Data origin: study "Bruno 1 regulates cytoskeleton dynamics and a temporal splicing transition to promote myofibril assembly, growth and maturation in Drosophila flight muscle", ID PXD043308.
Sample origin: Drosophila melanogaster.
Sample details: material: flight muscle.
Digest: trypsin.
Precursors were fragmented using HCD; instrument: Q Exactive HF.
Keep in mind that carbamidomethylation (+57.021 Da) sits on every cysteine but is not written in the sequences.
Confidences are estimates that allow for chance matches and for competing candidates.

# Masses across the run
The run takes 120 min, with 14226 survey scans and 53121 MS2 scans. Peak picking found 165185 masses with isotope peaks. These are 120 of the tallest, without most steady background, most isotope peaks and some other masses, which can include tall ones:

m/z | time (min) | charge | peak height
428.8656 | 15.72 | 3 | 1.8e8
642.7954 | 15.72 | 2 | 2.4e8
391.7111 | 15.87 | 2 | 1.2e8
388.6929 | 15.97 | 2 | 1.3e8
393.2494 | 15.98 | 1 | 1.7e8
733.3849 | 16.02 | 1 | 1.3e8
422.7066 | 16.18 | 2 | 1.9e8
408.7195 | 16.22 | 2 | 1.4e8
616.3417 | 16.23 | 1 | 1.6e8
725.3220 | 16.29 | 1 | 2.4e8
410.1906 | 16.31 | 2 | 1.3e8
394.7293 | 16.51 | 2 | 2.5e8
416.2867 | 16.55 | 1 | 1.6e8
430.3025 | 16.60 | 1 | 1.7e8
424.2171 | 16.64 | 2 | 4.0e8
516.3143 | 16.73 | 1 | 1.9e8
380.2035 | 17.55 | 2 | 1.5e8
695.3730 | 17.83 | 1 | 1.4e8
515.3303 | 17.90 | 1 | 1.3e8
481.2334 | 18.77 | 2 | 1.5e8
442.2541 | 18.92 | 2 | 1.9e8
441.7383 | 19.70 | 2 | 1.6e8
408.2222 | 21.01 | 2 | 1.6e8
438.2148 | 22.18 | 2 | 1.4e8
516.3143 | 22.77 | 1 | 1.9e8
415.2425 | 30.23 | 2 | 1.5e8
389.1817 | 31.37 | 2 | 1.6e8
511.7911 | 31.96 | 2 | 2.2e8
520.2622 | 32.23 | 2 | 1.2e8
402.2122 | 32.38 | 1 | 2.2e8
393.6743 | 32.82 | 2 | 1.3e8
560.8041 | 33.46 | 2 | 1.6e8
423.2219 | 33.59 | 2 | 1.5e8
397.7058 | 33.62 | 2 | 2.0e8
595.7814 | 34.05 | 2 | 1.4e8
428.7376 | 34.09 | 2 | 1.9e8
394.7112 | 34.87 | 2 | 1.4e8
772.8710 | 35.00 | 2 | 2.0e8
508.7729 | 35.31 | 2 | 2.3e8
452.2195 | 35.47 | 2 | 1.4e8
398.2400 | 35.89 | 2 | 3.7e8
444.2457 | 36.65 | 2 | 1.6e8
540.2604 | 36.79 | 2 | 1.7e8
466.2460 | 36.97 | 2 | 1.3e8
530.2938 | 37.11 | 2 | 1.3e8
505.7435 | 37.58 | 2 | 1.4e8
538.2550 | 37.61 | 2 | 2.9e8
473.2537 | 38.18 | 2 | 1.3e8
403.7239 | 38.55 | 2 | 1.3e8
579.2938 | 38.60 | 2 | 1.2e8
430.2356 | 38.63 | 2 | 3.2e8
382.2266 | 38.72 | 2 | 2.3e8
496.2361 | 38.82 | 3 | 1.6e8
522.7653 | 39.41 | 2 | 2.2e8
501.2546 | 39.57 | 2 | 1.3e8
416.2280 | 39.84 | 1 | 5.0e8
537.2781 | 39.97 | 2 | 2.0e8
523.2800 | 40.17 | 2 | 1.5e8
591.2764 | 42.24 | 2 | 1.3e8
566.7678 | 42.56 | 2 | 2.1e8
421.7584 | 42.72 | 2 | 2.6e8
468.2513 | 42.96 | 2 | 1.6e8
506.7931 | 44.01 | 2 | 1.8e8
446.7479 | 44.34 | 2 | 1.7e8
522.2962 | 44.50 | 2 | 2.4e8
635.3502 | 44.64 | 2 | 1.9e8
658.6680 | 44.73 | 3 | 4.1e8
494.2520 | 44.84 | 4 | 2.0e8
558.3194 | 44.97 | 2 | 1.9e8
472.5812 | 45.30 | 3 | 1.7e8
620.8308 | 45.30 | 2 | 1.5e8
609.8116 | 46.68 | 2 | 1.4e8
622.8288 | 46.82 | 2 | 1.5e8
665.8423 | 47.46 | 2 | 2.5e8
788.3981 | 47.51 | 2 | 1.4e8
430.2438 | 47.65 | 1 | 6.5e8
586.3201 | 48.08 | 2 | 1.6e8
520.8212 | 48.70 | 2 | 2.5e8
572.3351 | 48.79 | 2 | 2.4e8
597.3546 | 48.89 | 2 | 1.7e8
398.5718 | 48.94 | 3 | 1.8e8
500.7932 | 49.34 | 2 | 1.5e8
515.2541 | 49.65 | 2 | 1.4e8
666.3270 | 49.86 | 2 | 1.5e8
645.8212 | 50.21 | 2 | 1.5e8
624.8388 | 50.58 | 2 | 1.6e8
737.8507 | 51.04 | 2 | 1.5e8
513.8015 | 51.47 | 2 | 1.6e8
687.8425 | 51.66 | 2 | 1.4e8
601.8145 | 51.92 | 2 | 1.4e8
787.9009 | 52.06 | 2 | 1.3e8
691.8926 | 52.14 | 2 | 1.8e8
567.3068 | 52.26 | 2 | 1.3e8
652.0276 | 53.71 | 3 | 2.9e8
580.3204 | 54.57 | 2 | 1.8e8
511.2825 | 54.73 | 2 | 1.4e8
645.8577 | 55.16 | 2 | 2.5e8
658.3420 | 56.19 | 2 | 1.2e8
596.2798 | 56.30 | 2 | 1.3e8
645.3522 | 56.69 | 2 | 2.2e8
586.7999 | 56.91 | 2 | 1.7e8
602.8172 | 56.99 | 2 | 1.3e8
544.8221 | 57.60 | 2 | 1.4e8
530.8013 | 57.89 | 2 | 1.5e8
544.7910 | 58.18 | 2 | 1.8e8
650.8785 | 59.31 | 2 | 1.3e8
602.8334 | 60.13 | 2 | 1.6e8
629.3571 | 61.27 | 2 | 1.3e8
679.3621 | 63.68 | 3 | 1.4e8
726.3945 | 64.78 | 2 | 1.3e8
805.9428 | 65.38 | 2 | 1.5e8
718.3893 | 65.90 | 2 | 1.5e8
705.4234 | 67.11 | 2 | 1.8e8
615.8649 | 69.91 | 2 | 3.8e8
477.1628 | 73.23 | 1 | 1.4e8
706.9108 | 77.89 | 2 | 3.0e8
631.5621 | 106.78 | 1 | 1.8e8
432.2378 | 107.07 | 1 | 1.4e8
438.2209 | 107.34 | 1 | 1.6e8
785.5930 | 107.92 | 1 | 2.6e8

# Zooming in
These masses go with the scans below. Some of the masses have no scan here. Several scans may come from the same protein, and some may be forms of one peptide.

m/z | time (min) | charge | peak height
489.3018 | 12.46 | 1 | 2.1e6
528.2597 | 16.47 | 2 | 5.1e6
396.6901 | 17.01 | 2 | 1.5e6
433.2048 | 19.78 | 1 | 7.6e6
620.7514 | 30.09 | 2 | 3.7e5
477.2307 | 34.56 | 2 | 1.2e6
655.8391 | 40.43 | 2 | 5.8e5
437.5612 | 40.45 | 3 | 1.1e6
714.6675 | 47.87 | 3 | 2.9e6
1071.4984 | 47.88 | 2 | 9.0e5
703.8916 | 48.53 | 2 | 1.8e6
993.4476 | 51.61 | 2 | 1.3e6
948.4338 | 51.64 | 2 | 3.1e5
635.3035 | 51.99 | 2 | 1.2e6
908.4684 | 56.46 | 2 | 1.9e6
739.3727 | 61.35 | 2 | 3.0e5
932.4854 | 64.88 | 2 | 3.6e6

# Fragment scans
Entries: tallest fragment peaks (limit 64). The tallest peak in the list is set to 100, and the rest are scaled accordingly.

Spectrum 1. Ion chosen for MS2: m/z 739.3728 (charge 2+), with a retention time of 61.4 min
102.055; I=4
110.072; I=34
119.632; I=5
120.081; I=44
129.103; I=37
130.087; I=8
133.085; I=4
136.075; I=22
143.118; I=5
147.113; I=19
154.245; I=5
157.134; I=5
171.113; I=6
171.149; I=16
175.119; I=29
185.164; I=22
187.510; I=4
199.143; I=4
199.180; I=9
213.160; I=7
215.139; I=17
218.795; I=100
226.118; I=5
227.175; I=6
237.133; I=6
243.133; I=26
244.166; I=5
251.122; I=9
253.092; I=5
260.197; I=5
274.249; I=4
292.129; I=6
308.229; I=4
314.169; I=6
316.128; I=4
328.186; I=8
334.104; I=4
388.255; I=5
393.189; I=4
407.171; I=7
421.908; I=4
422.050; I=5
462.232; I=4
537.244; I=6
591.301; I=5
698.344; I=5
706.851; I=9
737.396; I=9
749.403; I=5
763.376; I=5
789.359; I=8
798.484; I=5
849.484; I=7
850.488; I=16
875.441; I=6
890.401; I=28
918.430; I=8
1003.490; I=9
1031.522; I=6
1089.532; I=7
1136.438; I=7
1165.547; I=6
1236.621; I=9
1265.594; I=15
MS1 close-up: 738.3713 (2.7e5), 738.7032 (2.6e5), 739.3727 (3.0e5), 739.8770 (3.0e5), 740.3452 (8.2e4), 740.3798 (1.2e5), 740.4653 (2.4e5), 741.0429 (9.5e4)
Match: LVDFLTNFHTDR
P(correct): 99%
Peak labels: y1 = 175.119, y6 = 789.359, y7 = 890.401, y8 = 1003.490, y10 = 1265.594, b2 = 213.160, b3 = 328.186, a2 = 185.164, imm. H = 110.072, imm. F = 120.081

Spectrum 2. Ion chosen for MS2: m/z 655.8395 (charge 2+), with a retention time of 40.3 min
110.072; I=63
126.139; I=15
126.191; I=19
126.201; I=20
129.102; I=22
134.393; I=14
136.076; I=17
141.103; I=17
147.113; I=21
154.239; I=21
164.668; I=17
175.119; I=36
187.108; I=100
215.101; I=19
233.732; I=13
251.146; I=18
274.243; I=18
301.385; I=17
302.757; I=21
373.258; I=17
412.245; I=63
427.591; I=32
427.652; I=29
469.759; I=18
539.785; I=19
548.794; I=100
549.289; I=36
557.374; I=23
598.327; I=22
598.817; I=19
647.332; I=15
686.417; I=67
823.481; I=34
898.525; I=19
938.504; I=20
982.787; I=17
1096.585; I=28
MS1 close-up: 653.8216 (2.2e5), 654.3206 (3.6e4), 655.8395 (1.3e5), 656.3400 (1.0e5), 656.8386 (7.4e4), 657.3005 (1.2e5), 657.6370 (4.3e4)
Match: DVGTDHEAIVVR
P(correct): 99%
Peak labels: y1 = 175.119, y3 = 373.258, y5 = 557.374, y6 = 686.417, y7 = 823.481, y7²⁺ = 412.245, y8 = 938.504, y8²⁺ = 469.759, y10 = 1096.585, y10²⁺ = 548.794, y11²⁺ = 598.327, b2 = 215.101, y10-H2O²⁺ = 539.785, a2 = 187.108, p-NH3²⁺ = 647.332, imm. H = 110.072

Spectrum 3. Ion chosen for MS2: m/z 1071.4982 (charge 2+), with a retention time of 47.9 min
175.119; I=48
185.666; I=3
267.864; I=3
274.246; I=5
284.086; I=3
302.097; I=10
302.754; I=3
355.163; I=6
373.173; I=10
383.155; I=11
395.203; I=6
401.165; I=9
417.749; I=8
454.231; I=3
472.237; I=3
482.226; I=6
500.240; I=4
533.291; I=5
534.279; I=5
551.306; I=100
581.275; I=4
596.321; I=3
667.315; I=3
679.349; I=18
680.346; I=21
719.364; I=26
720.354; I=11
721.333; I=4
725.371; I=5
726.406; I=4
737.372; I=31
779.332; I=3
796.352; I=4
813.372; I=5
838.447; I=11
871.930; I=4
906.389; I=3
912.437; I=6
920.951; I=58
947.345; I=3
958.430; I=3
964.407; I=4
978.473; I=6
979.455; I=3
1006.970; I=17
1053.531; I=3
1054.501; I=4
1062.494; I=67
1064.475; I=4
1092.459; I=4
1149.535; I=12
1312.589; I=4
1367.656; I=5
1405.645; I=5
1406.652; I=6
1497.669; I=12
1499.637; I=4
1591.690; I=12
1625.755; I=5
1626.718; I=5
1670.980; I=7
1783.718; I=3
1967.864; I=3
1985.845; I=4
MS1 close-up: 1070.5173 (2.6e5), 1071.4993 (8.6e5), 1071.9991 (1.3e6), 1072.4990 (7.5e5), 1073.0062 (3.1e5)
Match: EGDVVQGQYSLNDADGYRR
P(correct): 99%
Peak labels: y1 = 175.119, y4 = 551.306, y6 = 737.372, y16²⁺ = 920.951, y17²⁺ = 978.473, y18²⁺ = 1006.970, b3 = 302.097, b4 = 401.165, b5 = 500.240, b8 = 813.372, b13 = 1405.645, b15 = 1591.690, b18 = 1967.864, y4-H2O = 533.291, y4-NH3 = 534.279, y6-H2O = 719.364, y6-NH3 = 720.354, y10-NH3 = 1149.535, y11-NH3 = 1312.589, y13-NH3 = 1497.669, y14-NH3 = 1625.755, y16-NH3²⁺ = 912.437, b3-H2O = 284.086, b4-H2O = 383.155, b5-H2O = 482.226, b7-H2O = 667.315, b8-NH3 = 796.352, b9-H2O = 958.430, a4 = 373.173, a5 = 472.237, p-H2O²⁺ = 1062.494, b13 M+1 = 1406.652

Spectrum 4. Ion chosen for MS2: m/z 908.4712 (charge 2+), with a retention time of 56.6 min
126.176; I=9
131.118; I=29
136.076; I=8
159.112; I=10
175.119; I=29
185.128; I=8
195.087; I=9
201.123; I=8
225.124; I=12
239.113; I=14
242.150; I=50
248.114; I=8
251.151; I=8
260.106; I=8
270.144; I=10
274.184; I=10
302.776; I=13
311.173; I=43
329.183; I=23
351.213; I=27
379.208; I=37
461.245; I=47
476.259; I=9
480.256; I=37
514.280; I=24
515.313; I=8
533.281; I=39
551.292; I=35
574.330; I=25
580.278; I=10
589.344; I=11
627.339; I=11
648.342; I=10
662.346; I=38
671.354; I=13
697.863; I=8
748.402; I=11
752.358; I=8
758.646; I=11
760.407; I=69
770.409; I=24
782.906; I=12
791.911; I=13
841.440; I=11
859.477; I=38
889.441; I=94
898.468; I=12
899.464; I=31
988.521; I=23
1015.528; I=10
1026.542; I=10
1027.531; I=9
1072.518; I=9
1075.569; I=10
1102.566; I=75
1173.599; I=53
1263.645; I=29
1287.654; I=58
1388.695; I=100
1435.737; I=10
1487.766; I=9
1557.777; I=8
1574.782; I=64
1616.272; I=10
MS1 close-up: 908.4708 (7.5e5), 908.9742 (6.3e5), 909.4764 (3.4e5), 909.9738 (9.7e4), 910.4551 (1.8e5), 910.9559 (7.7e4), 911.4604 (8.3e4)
Match: LQSVTNANEVWLSQAR
P(correct): 99%
Peak labels: y1 = 175.119, y4 = 461.245, y5 = 574.330, y6 = 760.407, y7 = 859.477, y8 = 988.521, y9 = 1102.566, y10 = 1173.599, y11 = 1287.654, y12 = 1388.695, y13 = 1487.766, y14 = 1574.782, b2 = 242.150, b3 = 329.183, y14-NH3 = 1557.777, b2-NH3 = 225.124, b3-H2O = 311.173, p-H2O²⁺ = 899.464, internal-VT = 201.123

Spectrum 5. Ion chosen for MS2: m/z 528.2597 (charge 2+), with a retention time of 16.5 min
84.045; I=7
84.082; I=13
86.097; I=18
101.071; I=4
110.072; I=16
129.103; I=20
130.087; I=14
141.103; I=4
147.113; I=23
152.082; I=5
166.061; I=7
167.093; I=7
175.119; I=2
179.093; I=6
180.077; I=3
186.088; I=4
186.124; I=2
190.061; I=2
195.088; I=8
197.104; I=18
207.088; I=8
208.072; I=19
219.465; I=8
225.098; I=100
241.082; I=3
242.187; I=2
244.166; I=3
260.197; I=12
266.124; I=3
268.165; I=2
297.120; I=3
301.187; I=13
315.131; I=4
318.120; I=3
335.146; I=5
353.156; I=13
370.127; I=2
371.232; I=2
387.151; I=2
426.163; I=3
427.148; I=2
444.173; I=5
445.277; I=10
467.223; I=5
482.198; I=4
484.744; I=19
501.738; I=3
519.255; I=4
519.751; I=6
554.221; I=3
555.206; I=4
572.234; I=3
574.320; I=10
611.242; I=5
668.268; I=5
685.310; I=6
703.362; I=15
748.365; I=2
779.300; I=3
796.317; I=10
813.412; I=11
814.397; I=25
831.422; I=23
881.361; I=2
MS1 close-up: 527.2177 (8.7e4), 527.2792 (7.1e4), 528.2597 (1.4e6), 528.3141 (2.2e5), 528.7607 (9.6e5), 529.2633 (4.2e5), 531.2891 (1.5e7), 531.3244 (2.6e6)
Match: SHQEEGQLK
P(correct): 99%
Peak labels: y1 = 147.113, y2 = 260.197, y4 = 445.277, y5 = 574.320, y6 = 703.362, y7 = 831.422, y8²⁺ = 484.744, b2 = 225.098, b3 = 353.156, b4 = 482.198, b5 = 611.242, b6 = 668.268, b7 = 796.317, y1-H2O = 129.103, y1-NH3 = 130.087, y2-H2O = 242.187, y3-NH3 = 371.232, y7-H2O = 813.412, y7-NH3 = 814.397, b2-H2O = 207.088, b3-H2O = 335.146, b5-H2O²⁺ = 297.120, b7-NH3 = 779.300, a2 = 197.104, p-H2O²⁺ = 519.255, p-NH3²⁺ = 519.751, internal-GQ = 186.088, internal-HQ = 266.124, internal-EGQ = 315.131, internal-QEE = 387.151, internal-QEEG = 444.173, imm. E-H2O = 84.045, imm. K-NH3 = 84.082, imm. L/I = 86.097, imm. Q = 101.071, imm. H = 110.072

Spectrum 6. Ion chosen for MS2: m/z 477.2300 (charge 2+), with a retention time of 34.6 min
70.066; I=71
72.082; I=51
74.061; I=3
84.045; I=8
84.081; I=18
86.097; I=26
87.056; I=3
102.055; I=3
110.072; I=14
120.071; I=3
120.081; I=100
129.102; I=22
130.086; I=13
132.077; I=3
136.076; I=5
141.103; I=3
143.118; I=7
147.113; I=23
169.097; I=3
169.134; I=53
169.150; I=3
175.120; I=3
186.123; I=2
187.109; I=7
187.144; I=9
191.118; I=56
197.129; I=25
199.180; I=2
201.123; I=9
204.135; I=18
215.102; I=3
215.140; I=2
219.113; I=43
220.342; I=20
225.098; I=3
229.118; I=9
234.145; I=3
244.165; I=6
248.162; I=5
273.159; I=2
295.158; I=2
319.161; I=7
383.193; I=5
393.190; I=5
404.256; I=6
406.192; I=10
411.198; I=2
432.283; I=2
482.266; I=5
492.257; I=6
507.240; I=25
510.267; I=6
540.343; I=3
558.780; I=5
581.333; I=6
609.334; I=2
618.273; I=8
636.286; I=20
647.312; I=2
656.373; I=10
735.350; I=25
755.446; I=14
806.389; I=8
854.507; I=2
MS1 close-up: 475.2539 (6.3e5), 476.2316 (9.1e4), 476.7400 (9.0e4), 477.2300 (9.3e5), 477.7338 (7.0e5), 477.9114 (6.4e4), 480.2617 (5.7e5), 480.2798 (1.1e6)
Match: FAVETSDGK
P(correct): 90%
Peak labels: y1 = 147.113, y2 = 204.135, y3 = 319.161, y4 = 406.192, y5 = 507.240, y6 = 636.286, y7 = 735.350, y8 = 806.389, b2 = 219.113, y1-H2O = 129.102, y1-NH3 = 130.086, y2-H2O = 186.123, y2-NH3 = 187.109, y6-H2O = 618.273, a2 = 191.118, internal-VE-CO = 201.123, internal-VE = 229.118, imm. V = 72.082, imm. T = 74.061, imm. E-H2O = 84.045, imm. K-NH3 = 84.081, imm. E = 102.055, imm. F = 120.081

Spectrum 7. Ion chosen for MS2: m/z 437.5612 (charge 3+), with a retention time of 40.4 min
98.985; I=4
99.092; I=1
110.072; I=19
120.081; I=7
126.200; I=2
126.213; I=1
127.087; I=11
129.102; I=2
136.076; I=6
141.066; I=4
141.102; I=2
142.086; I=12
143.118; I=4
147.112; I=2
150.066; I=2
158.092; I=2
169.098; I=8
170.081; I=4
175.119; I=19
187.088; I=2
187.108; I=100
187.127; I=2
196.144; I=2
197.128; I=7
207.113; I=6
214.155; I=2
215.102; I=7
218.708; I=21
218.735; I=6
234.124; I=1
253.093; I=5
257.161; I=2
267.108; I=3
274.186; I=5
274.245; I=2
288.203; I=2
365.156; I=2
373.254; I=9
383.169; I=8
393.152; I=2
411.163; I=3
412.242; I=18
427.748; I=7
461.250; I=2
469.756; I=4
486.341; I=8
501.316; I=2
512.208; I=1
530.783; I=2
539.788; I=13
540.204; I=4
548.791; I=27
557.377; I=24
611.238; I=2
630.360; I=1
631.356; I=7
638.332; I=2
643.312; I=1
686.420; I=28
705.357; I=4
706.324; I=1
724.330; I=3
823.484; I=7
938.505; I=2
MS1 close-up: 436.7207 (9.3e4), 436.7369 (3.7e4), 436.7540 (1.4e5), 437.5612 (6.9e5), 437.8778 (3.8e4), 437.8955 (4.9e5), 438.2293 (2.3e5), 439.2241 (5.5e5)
Same neutral mass as scan 2, at another charge and at about the same time. The peaks in common include that scan's y3, y5, y6, y7, y7²⁺, y8, y8²⁺ and y10²⁺.
Match: DVGTDHEAIVVR
P(correct): 99%
Peak labels: y1 = 175.119, y2 = 274.186, y3 = 373.254, y4 = 486.341, y5 = 557.377, y6 = 686.420, y7 = 823.484, y7²⁺ = 412.242, y8 = 938.505, y8²⁺ = 469.756, y10²⁺ = 548.791, b2 = 215.102, y1-NH3 = 158.092, y2-NH3 = 257.161, y10-H2O²⁺ = 539.788, a2 = 187.108, internal-DH = 253.093, internal-HE = 267.108, internal-GTDH = 411.163, imm. H = 110.072

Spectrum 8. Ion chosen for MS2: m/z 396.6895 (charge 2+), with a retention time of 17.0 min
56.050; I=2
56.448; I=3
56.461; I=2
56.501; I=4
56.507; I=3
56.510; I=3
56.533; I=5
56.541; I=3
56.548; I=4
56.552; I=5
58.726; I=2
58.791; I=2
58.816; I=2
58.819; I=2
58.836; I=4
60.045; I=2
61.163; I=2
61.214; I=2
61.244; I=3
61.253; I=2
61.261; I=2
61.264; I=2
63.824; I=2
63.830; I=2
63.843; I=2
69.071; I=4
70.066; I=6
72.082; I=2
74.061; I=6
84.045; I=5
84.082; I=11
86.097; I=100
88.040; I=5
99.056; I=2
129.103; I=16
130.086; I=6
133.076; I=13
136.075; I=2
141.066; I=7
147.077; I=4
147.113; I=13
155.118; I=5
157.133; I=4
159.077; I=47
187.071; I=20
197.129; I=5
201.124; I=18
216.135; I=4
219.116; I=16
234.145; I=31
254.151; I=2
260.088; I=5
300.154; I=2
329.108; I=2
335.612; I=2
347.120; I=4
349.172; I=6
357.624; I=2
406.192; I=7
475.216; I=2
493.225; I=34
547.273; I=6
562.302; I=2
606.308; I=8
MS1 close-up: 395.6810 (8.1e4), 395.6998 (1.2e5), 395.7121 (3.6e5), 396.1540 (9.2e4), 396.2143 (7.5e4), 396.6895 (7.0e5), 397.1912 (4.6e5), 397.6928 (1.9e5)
Match: DAISGDSK
P(correct): 98%
Peak labels: y1 = 147.113, y2 = 234.145, y3 = 349.172, y4 = 406.192, y5 = 493.225, y6 = 606.308, b2 = 187.071, b3 = 300.154, y1-H2O = 129.103, y1-NH3 = 130.086, y2-H2O = 216.135, y5-H2O = 475.216, a1 = 88.040, a2 = 159.077, internal-IS = 201.124, internal-SGD = 260.088, internal-SGDS = 347.120, imm. S = 60.045, imm. K-NH3 = 84.082, imm. L/I = 86.097

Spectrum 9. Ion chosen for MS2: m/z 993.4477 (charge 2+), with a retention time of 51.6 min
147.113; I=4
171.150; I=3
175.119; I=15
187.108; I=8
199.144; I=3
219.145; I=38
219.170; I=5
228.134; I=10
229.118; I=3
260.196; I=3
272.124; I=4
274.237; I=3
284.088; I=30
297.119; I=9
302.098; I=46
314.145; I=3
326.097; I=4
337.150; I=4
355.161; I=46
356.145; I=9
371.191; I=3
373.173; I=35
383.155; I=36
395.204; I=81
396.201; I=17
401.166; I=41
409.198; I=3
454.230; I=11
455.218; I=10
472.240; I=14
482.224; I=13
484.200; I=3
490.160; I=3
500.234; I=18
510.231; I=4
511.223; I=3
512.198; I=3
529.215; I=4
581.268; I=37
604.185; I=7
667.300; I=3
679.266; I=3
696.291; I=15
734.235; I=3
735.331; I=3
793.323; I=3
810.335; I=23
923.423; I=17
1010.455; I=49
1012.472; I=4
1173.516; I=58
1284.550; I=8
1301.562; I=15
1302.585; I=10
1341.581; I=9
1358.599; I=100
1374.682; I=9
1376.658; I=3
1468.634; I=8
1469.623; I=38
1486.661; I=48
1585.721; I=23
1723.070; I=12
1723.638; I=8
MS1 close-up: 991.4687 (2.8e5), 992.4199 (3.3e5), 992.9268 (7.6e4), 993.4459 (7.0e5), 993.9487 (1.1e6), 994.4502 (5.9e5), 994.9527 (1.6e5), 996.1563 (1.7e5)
Against scan 3, this peptide measures about 156.10 Da lighter. Recurring here: scan 3's b3, b4, b5 and y1. Moved by the same mass: that scan's y4 to 395.204 (y3 here), y6 to 581.268 (y5 here).
Match: EGDVVQGQYSLNDADGYR
P(correct): 99%
Peak labels: y1 = 175.119, y3 = 395.204, y4 = 510.231, y5 = 581.268, y6 = 696.291, y7 = 810.335, y8 = 923.423, y9 = 1010.455, y10 = 1173.516, y12 = 1358.599, y13 = 1486.661, y14 = 1585.721, b3 = 302.098, b4 = 401.166, b5 = 500.234, y6-NH3 = 679.266, y11-NH3 = 1284.550, y12-NH3 = 1341.581, y13-H2O = 1468.634, y13-NH3 = 1469.623, b3-H2O = 284.088, b4-H2O = 383.155, b5-H2O = 482.224, b7-H2O = 667.300, a4 = 373.173, a5 = 472.240, internal-VV-CO = 171.150, internal-VV = 199.144, internal-VQ = 228.134, internal-GDV = 272.124, internal-QGQ = 314.145, internal-GDVV = 371.191

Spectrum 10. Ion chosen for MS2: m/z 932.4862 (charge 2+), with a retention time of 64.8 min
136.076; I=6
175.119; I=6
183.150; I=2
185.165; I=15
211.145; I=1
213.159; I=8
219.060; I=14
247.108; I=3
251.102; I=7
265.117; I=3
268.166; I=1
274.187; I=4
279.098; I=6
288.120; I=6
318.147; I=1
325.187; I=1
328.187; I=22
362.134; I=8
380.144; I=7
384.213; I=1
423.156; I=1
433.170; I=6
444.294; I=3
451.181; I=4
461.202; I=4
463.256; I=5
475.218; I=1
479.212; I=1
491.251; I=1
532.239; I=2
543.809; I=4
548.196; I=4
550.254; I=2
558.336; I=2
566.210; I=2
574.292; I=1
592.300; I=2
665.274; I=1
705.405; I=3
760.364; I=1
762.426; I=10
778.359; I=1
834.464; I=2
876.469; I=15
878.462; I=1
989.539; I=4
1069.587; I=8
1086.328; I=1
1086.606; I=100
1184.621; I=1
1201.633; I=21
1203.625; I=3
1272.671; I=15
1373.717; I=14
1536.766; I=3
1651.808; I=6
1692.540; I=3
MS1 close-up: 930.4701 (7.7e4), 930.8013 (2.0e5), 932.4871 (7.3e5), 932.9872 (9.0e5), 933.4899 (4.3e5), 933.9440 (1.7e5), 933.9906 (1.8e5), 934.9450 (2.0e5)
Match: IVDYTADPINGFNAVVR
P(correct): 99%
Peak labels: y1 = 175.119, y2 = 274.187, y4 = 444.294, y5 = 558.336, y6 = 705.405, y7 = 762.426, y8 = 876.469, y10 = 1086.606, y10²⁺ = 543.809, y11 = 1201.633, y12 = 1272.671, y13 = 1373.717, y15 = 1651.808, b2 = 213.159, b3 = 328.187, b4 = 491.251, b5 = 592.300, b7 = 778.359, y10-NH3 = 1069.587, b5-H2O = 574.292, a2 = 185.165, a4 = 463.256, internal-PI-CO = 183.150, internal-PI = 211.145, internal-YT-H2O = 247.108, internal-DY-CO = 251.102, internal-YT = 265.117, internal-DY = 279.098, internal-TAD = 288.120, internal-PIN = 325.187, internal-DYT-H2O = 362.134, internal-DYT = 380.144, internal-DYTA = 451.181, internal-VDYT = 479.212, imm. Y = 136.076

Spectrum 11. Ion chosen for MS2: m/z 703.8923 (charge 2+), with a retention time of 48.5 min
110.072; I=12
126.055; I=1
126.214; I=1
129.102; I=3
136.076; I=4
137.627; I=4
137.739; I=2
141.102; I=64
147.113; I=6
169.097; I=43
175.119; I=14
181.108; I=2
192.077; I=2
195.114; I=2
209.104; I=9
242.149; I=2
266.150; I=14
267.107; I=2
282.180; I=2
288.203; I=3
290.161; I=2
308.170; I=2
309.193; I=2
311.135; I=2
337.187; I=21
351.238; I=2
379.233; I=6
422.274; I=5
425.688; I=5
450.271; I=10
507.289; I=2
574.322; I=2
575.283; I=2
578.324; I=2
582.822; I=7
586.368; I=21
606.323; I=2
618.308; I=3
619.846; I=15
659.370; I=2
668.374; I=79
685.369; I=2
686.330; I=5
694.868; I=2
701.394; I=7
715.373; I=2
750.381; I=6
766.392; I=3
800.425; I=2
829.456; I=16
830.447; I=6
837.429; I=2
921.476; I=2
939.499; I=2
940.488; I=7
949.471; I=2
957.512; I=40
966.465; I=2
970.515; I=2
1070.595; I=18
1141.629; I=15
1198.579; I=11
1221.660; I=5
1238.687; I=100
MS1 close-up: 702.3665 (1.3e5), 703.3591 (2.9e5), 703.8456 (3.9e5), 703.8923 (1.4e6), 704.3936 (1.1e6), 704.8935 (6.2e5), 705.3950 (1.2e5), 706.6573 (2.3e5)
Match: APPAIQQDAQVLR
P(correct): 99%
Peak labels: y1 = 175.119, y2 = 288.203, y5 = 586.368, y6 = 701.394, y7 = 829.456, y8 = 957.512, y9 = 1070.595, y10 = 1141.629, y11 = 1238.687, y11²⁺ = 619.846, y12²⁺ = 668.374, b2 = 169.097, b3 = 266.150, b4 = 337.187, b5 = 450.271, y8-H2O = 939.499, y8-NH3 = 940.488, y11-NH3 = 1221.660, y12-H2O²⁺ = 659.370, a2 = 141.102, a4 = 309.193, a5 = 422.274, internal-PP = 195.114, internal-IQ = 242.149, internal-PAI = 282.180, internal-PPAI = 379.233

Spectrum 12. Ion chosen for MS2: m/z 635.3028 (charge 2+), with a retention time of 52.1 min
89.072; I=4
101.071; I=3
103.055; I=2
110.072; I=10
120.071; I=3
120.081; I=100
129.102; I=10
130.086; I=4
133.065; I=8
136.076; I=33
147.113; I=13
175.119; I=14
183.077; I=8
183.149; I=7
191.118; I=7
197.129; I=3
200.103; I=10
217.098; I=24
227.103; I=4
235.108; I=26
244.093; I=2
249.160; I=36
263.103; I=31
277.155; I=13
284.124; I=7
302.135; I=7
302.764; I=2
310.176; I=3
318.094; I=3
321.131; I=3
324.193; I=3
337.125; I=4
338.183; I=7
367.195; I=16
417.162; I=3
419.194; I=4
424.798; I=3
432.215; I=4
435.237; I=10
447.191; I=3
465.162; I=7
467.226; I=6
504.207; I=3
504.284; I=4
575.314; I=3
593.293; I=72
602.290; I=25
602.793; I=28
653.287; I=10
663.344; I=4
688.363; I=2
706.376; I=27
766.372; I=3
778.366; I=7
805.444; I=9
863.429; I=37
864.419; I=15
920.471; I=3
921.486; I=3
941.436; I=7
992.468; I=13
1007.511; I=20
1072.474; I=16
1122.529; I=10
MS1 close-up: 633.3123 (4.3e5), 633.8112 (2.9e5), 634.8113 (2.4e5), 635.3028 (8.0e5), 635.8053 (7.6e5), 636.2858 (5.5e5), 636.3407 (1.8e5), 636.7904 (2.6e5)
Match: FDSDVLPEGYK
P(correct): 99%
Peak labels: y1 = 147.113, y2 = 310.176, y3 = 367.195, y5 = 593.293, y6 = 706.376, y7 = 805.444, y8 = 920.471, y9 = 1007.511, y10 = 1122.529, b2 = 263.103, b4 = 465.162, y1-H2O = 129.102, y1-NH3 = 130.086, y6-H2O = 688.363, a2 = 235.108, internal-PE = 227.103, internal-PEG = 284.124, internal-SDV = 302.135, internal-DSD = 318.094, internal-DSDV = 417.162, imm. F = 120.081, imm. Y = 136.076

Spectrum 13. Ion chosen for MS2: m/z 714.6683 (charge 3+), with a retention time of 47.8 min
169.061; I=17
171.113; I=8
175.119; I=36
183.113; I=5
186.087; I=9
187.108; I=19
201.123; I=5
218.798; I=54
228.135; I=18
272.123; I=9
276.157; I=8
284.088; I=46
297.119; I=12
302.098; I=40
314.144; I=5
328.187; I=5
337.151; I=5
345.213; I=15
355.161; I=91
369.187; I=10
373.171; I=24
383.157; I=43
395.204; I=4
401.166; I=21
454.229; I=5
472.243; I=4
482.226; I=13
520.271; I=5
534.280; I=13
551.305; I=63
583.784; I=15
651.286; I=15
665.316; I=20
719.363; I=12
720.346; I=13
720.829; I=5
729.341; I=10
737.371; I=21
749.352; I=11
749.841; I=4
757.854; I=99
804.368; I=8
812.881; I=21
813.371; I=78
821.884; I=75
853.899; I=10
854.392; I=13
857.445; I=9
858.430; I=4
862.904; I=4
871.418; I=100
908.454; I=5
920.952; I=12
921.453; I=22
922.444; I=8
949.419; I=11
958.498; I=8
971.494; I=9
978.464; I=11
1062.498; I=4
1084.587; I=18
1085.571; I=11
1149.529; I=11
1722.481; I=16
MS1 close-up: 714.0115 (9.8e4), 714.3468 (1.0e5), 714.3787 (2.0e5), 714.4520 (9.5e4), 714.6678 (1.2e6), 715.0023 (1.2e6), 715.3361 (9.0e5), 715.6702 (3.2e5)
The same neutral mass as scan 3, at another charge and at about the same time. Shared peaks include that scan's b3, b4, b8, y1, y4, y6, y16²⁺ and y17²⁺.
Match: EGDVVQGQYSLNDADGYRR
P(correct): 99%
Peak labels: y1 = 175.119, y4 = 551.305, y4²⁺ = 276.157, y6 = 737.371, y6²⁺ = 369.187, y10²⁺ = 583.784, y11²⁺ = 665.316, y12²⁺ = 729.341, y13²⁺ = 757.854, y14²⁺ = 821.884, y15²⁺ = 871.418, y16²⁺ = 920.952, y17²⁺ = 978.464, b3 = 302.098, b4 = 401.166, b8 = 813.371, y4-NH3 = 534.280, y6-H2O = 719.363, y6-NH3 = 720.346, y8-NH3 = 949.419, y9-NH3 = 1062.498, y10-NH3 = 1149.529, y12-NH3²⁺ = 720.829, y14-H2O²⁺ = 812.881, y15-NH3²⁺ = 862.904, b2-H2O = 169.061, b3-H2O = 284.088, b4-H2O = 383.157, b5-H2O = 482.226, a4 = 373.171, internal-SL-H2O = 183.113, internal-QG = 186.087, internal-SL = 201.123, internal-VQ = 228.135, internal-GDV = 272.123, internal-QGQ = 314.144, y16²⁺ M+1 = 921.453

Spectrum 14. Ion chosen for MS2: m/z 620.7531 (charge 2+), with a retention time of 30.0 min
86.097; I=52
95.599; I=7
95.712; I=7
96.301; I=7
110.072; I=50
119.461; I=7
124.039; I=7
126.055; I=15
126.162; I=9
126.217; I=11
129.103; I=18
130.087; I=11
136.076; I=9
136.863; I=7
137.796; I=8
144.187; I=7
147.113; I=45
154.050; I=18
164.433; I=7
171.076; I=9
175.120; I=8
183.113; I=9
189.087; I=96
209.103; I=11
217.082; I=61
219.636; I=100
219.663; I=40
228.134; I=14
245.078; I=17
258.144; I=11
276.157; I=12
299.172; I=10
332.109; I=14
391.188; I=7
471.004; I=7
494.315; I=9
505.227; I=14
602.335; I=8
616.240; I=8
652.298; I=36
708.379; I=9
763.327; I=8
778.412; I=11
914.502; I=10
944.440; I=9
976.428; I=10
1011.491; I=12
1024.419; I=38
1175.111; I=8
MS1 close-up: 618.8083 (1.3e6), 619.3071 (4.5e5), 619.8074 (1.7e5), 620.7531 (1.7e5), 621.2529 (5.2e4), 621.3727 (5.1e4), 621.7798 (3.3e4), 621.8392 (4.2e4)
Match: SEDEQFNDEK
P(correct): 99%
Peak labels: y1 = 147.113, y2 = 276.157, y3 = 391.188, y4 = 505.227, y5 = 652.298, y8 = 1024.419, b2 = 217.082, b3 = 332.109, y1-H2O = 129.103, y1-NH3 = 130.087, y2-H2O = 258.144, y6-NH3 = 763.327, a2 = 189.087

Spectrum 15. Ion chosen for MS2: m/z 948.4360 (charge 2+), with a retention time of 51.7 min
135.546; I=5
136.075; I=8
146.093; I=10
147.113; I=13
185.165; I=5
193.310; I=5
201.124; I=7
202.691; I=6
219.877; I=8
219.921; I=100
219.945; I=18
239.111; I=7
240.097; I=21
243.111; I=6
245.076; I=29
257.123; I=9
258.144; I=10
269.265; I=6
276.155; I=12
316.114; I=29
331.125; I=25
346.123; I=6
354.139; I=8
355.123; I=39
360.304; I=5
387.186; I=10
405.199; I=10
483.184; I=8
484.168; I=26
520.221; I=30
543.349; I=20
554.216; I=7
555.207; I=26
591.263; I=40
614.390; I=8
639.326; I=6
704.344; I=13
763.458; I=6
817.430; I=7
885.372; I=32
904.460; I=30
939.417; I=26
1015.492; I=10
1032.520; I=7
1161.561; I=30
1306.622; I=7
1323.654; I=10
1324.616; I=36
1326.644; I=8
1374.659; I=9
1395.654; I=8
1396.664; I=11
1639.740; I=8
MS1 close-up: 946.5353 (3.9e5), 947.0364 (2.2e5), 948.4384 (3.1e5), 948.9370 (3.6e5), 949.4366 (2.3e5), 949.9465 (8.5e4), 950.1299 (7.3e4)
Match: QQDEAYEQSLLADEEK
P(correct): 90%
Peak labels: y1 = 147.113, y2 = 276.155, y3 = 405.199, y4 = 520.221, y5 = 591.263, y6 = 704.344, y7 = 817.430, y8 = 904.460, y9 = 1032.520, y10 = 1161.561, y11 = 1324.616, y12 = 1395.654, y14 = 1639.740, b2 = 257.123, y2-H2O = 258.144, y3-H2O = 387.186, y9-NH3 = 1015.492, y11-H2O = 1306.622, b2-H2O = 239.111, b2-NH3 = 240.097, b3-H2O = 354.139, b3-NH3 = 355.123, b4-H2O = 483.184, b4-NH3 = 484.168, b5-H2O = 554.216, b5-NH3 = 555.207, p-H2O²⁺ = 939.417, internal-SL = 201.124, internal-DE = 245.076, internal-DEA = 316.114, imm. Y = 136.075, y12 M+1 = 1396.664

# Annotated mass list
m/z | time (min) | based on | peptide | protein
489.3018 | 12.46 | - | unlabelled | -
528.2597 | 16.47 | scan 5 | SHQEEGQLK | Lcp65Ad
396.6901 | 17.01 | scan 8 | DAISGDSK | Ccp84Ag
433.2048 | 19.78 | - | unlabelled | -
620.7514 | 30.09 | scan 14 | SEDEQFNDEK | Mo25
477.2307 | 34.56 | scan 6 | FAVETSDGK | Lcp65Ad
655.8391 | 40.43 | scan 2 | DVGTDHEAIVVR | Lcp65Ad
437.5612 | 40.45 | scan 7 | DVGTDHEAIVVR | Lcp65Ad
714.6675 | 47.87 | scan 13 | EGDVVQGQYSLNDADGYRR | Ccp84Ag
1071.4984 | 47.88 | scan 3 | EGDVVQGQYSLNDADGYRR | Ccp84Ag
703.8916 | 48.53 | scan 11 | APPAIQQDAQVLR | Lcp65Ad
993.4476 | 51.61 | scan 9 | EGDVVQGQYSLNDADGYR | Ccp84Ag
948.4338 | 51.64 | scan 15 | QQDEAYEQSLLADEEK | Faf2
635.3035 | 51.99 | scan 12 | FDSDVLPEGYK | Lcp65Ad
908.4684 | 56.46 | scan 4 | LQSVTNANEVWLSQAR | Faf2
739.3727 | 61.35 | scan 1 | LVDFLTNFHTDR | Mo25
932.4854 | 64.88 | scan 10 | IVDYTADPINGFNAVVR | Ccp84Ag

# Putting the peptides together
- Scans 1 and 14: 2 peptides of Protein Mo25 (Mo25, P91891). These scans cover residues 302-323 of its 339 residues.
- Scans 2, 5, 6, 7, 11 and 12: 5 peptides of LP05231p (Lcp65Ad, Q8IGZ8). These scans cover residues 39-92 of its 128 residues.
- Scans 3, 8, 9, 10 and 13: 4 peptides of RE04513p (Ccp84Ag, Q8MRD2). These scans cover residues 65-72 and 79-114 of its 206 residues.
- Scans 4 and 15: 2 peptides of Fas-associated factor (Faf2, O77047). These scans cover residues 273-288 and 303-318 of its 464 residues.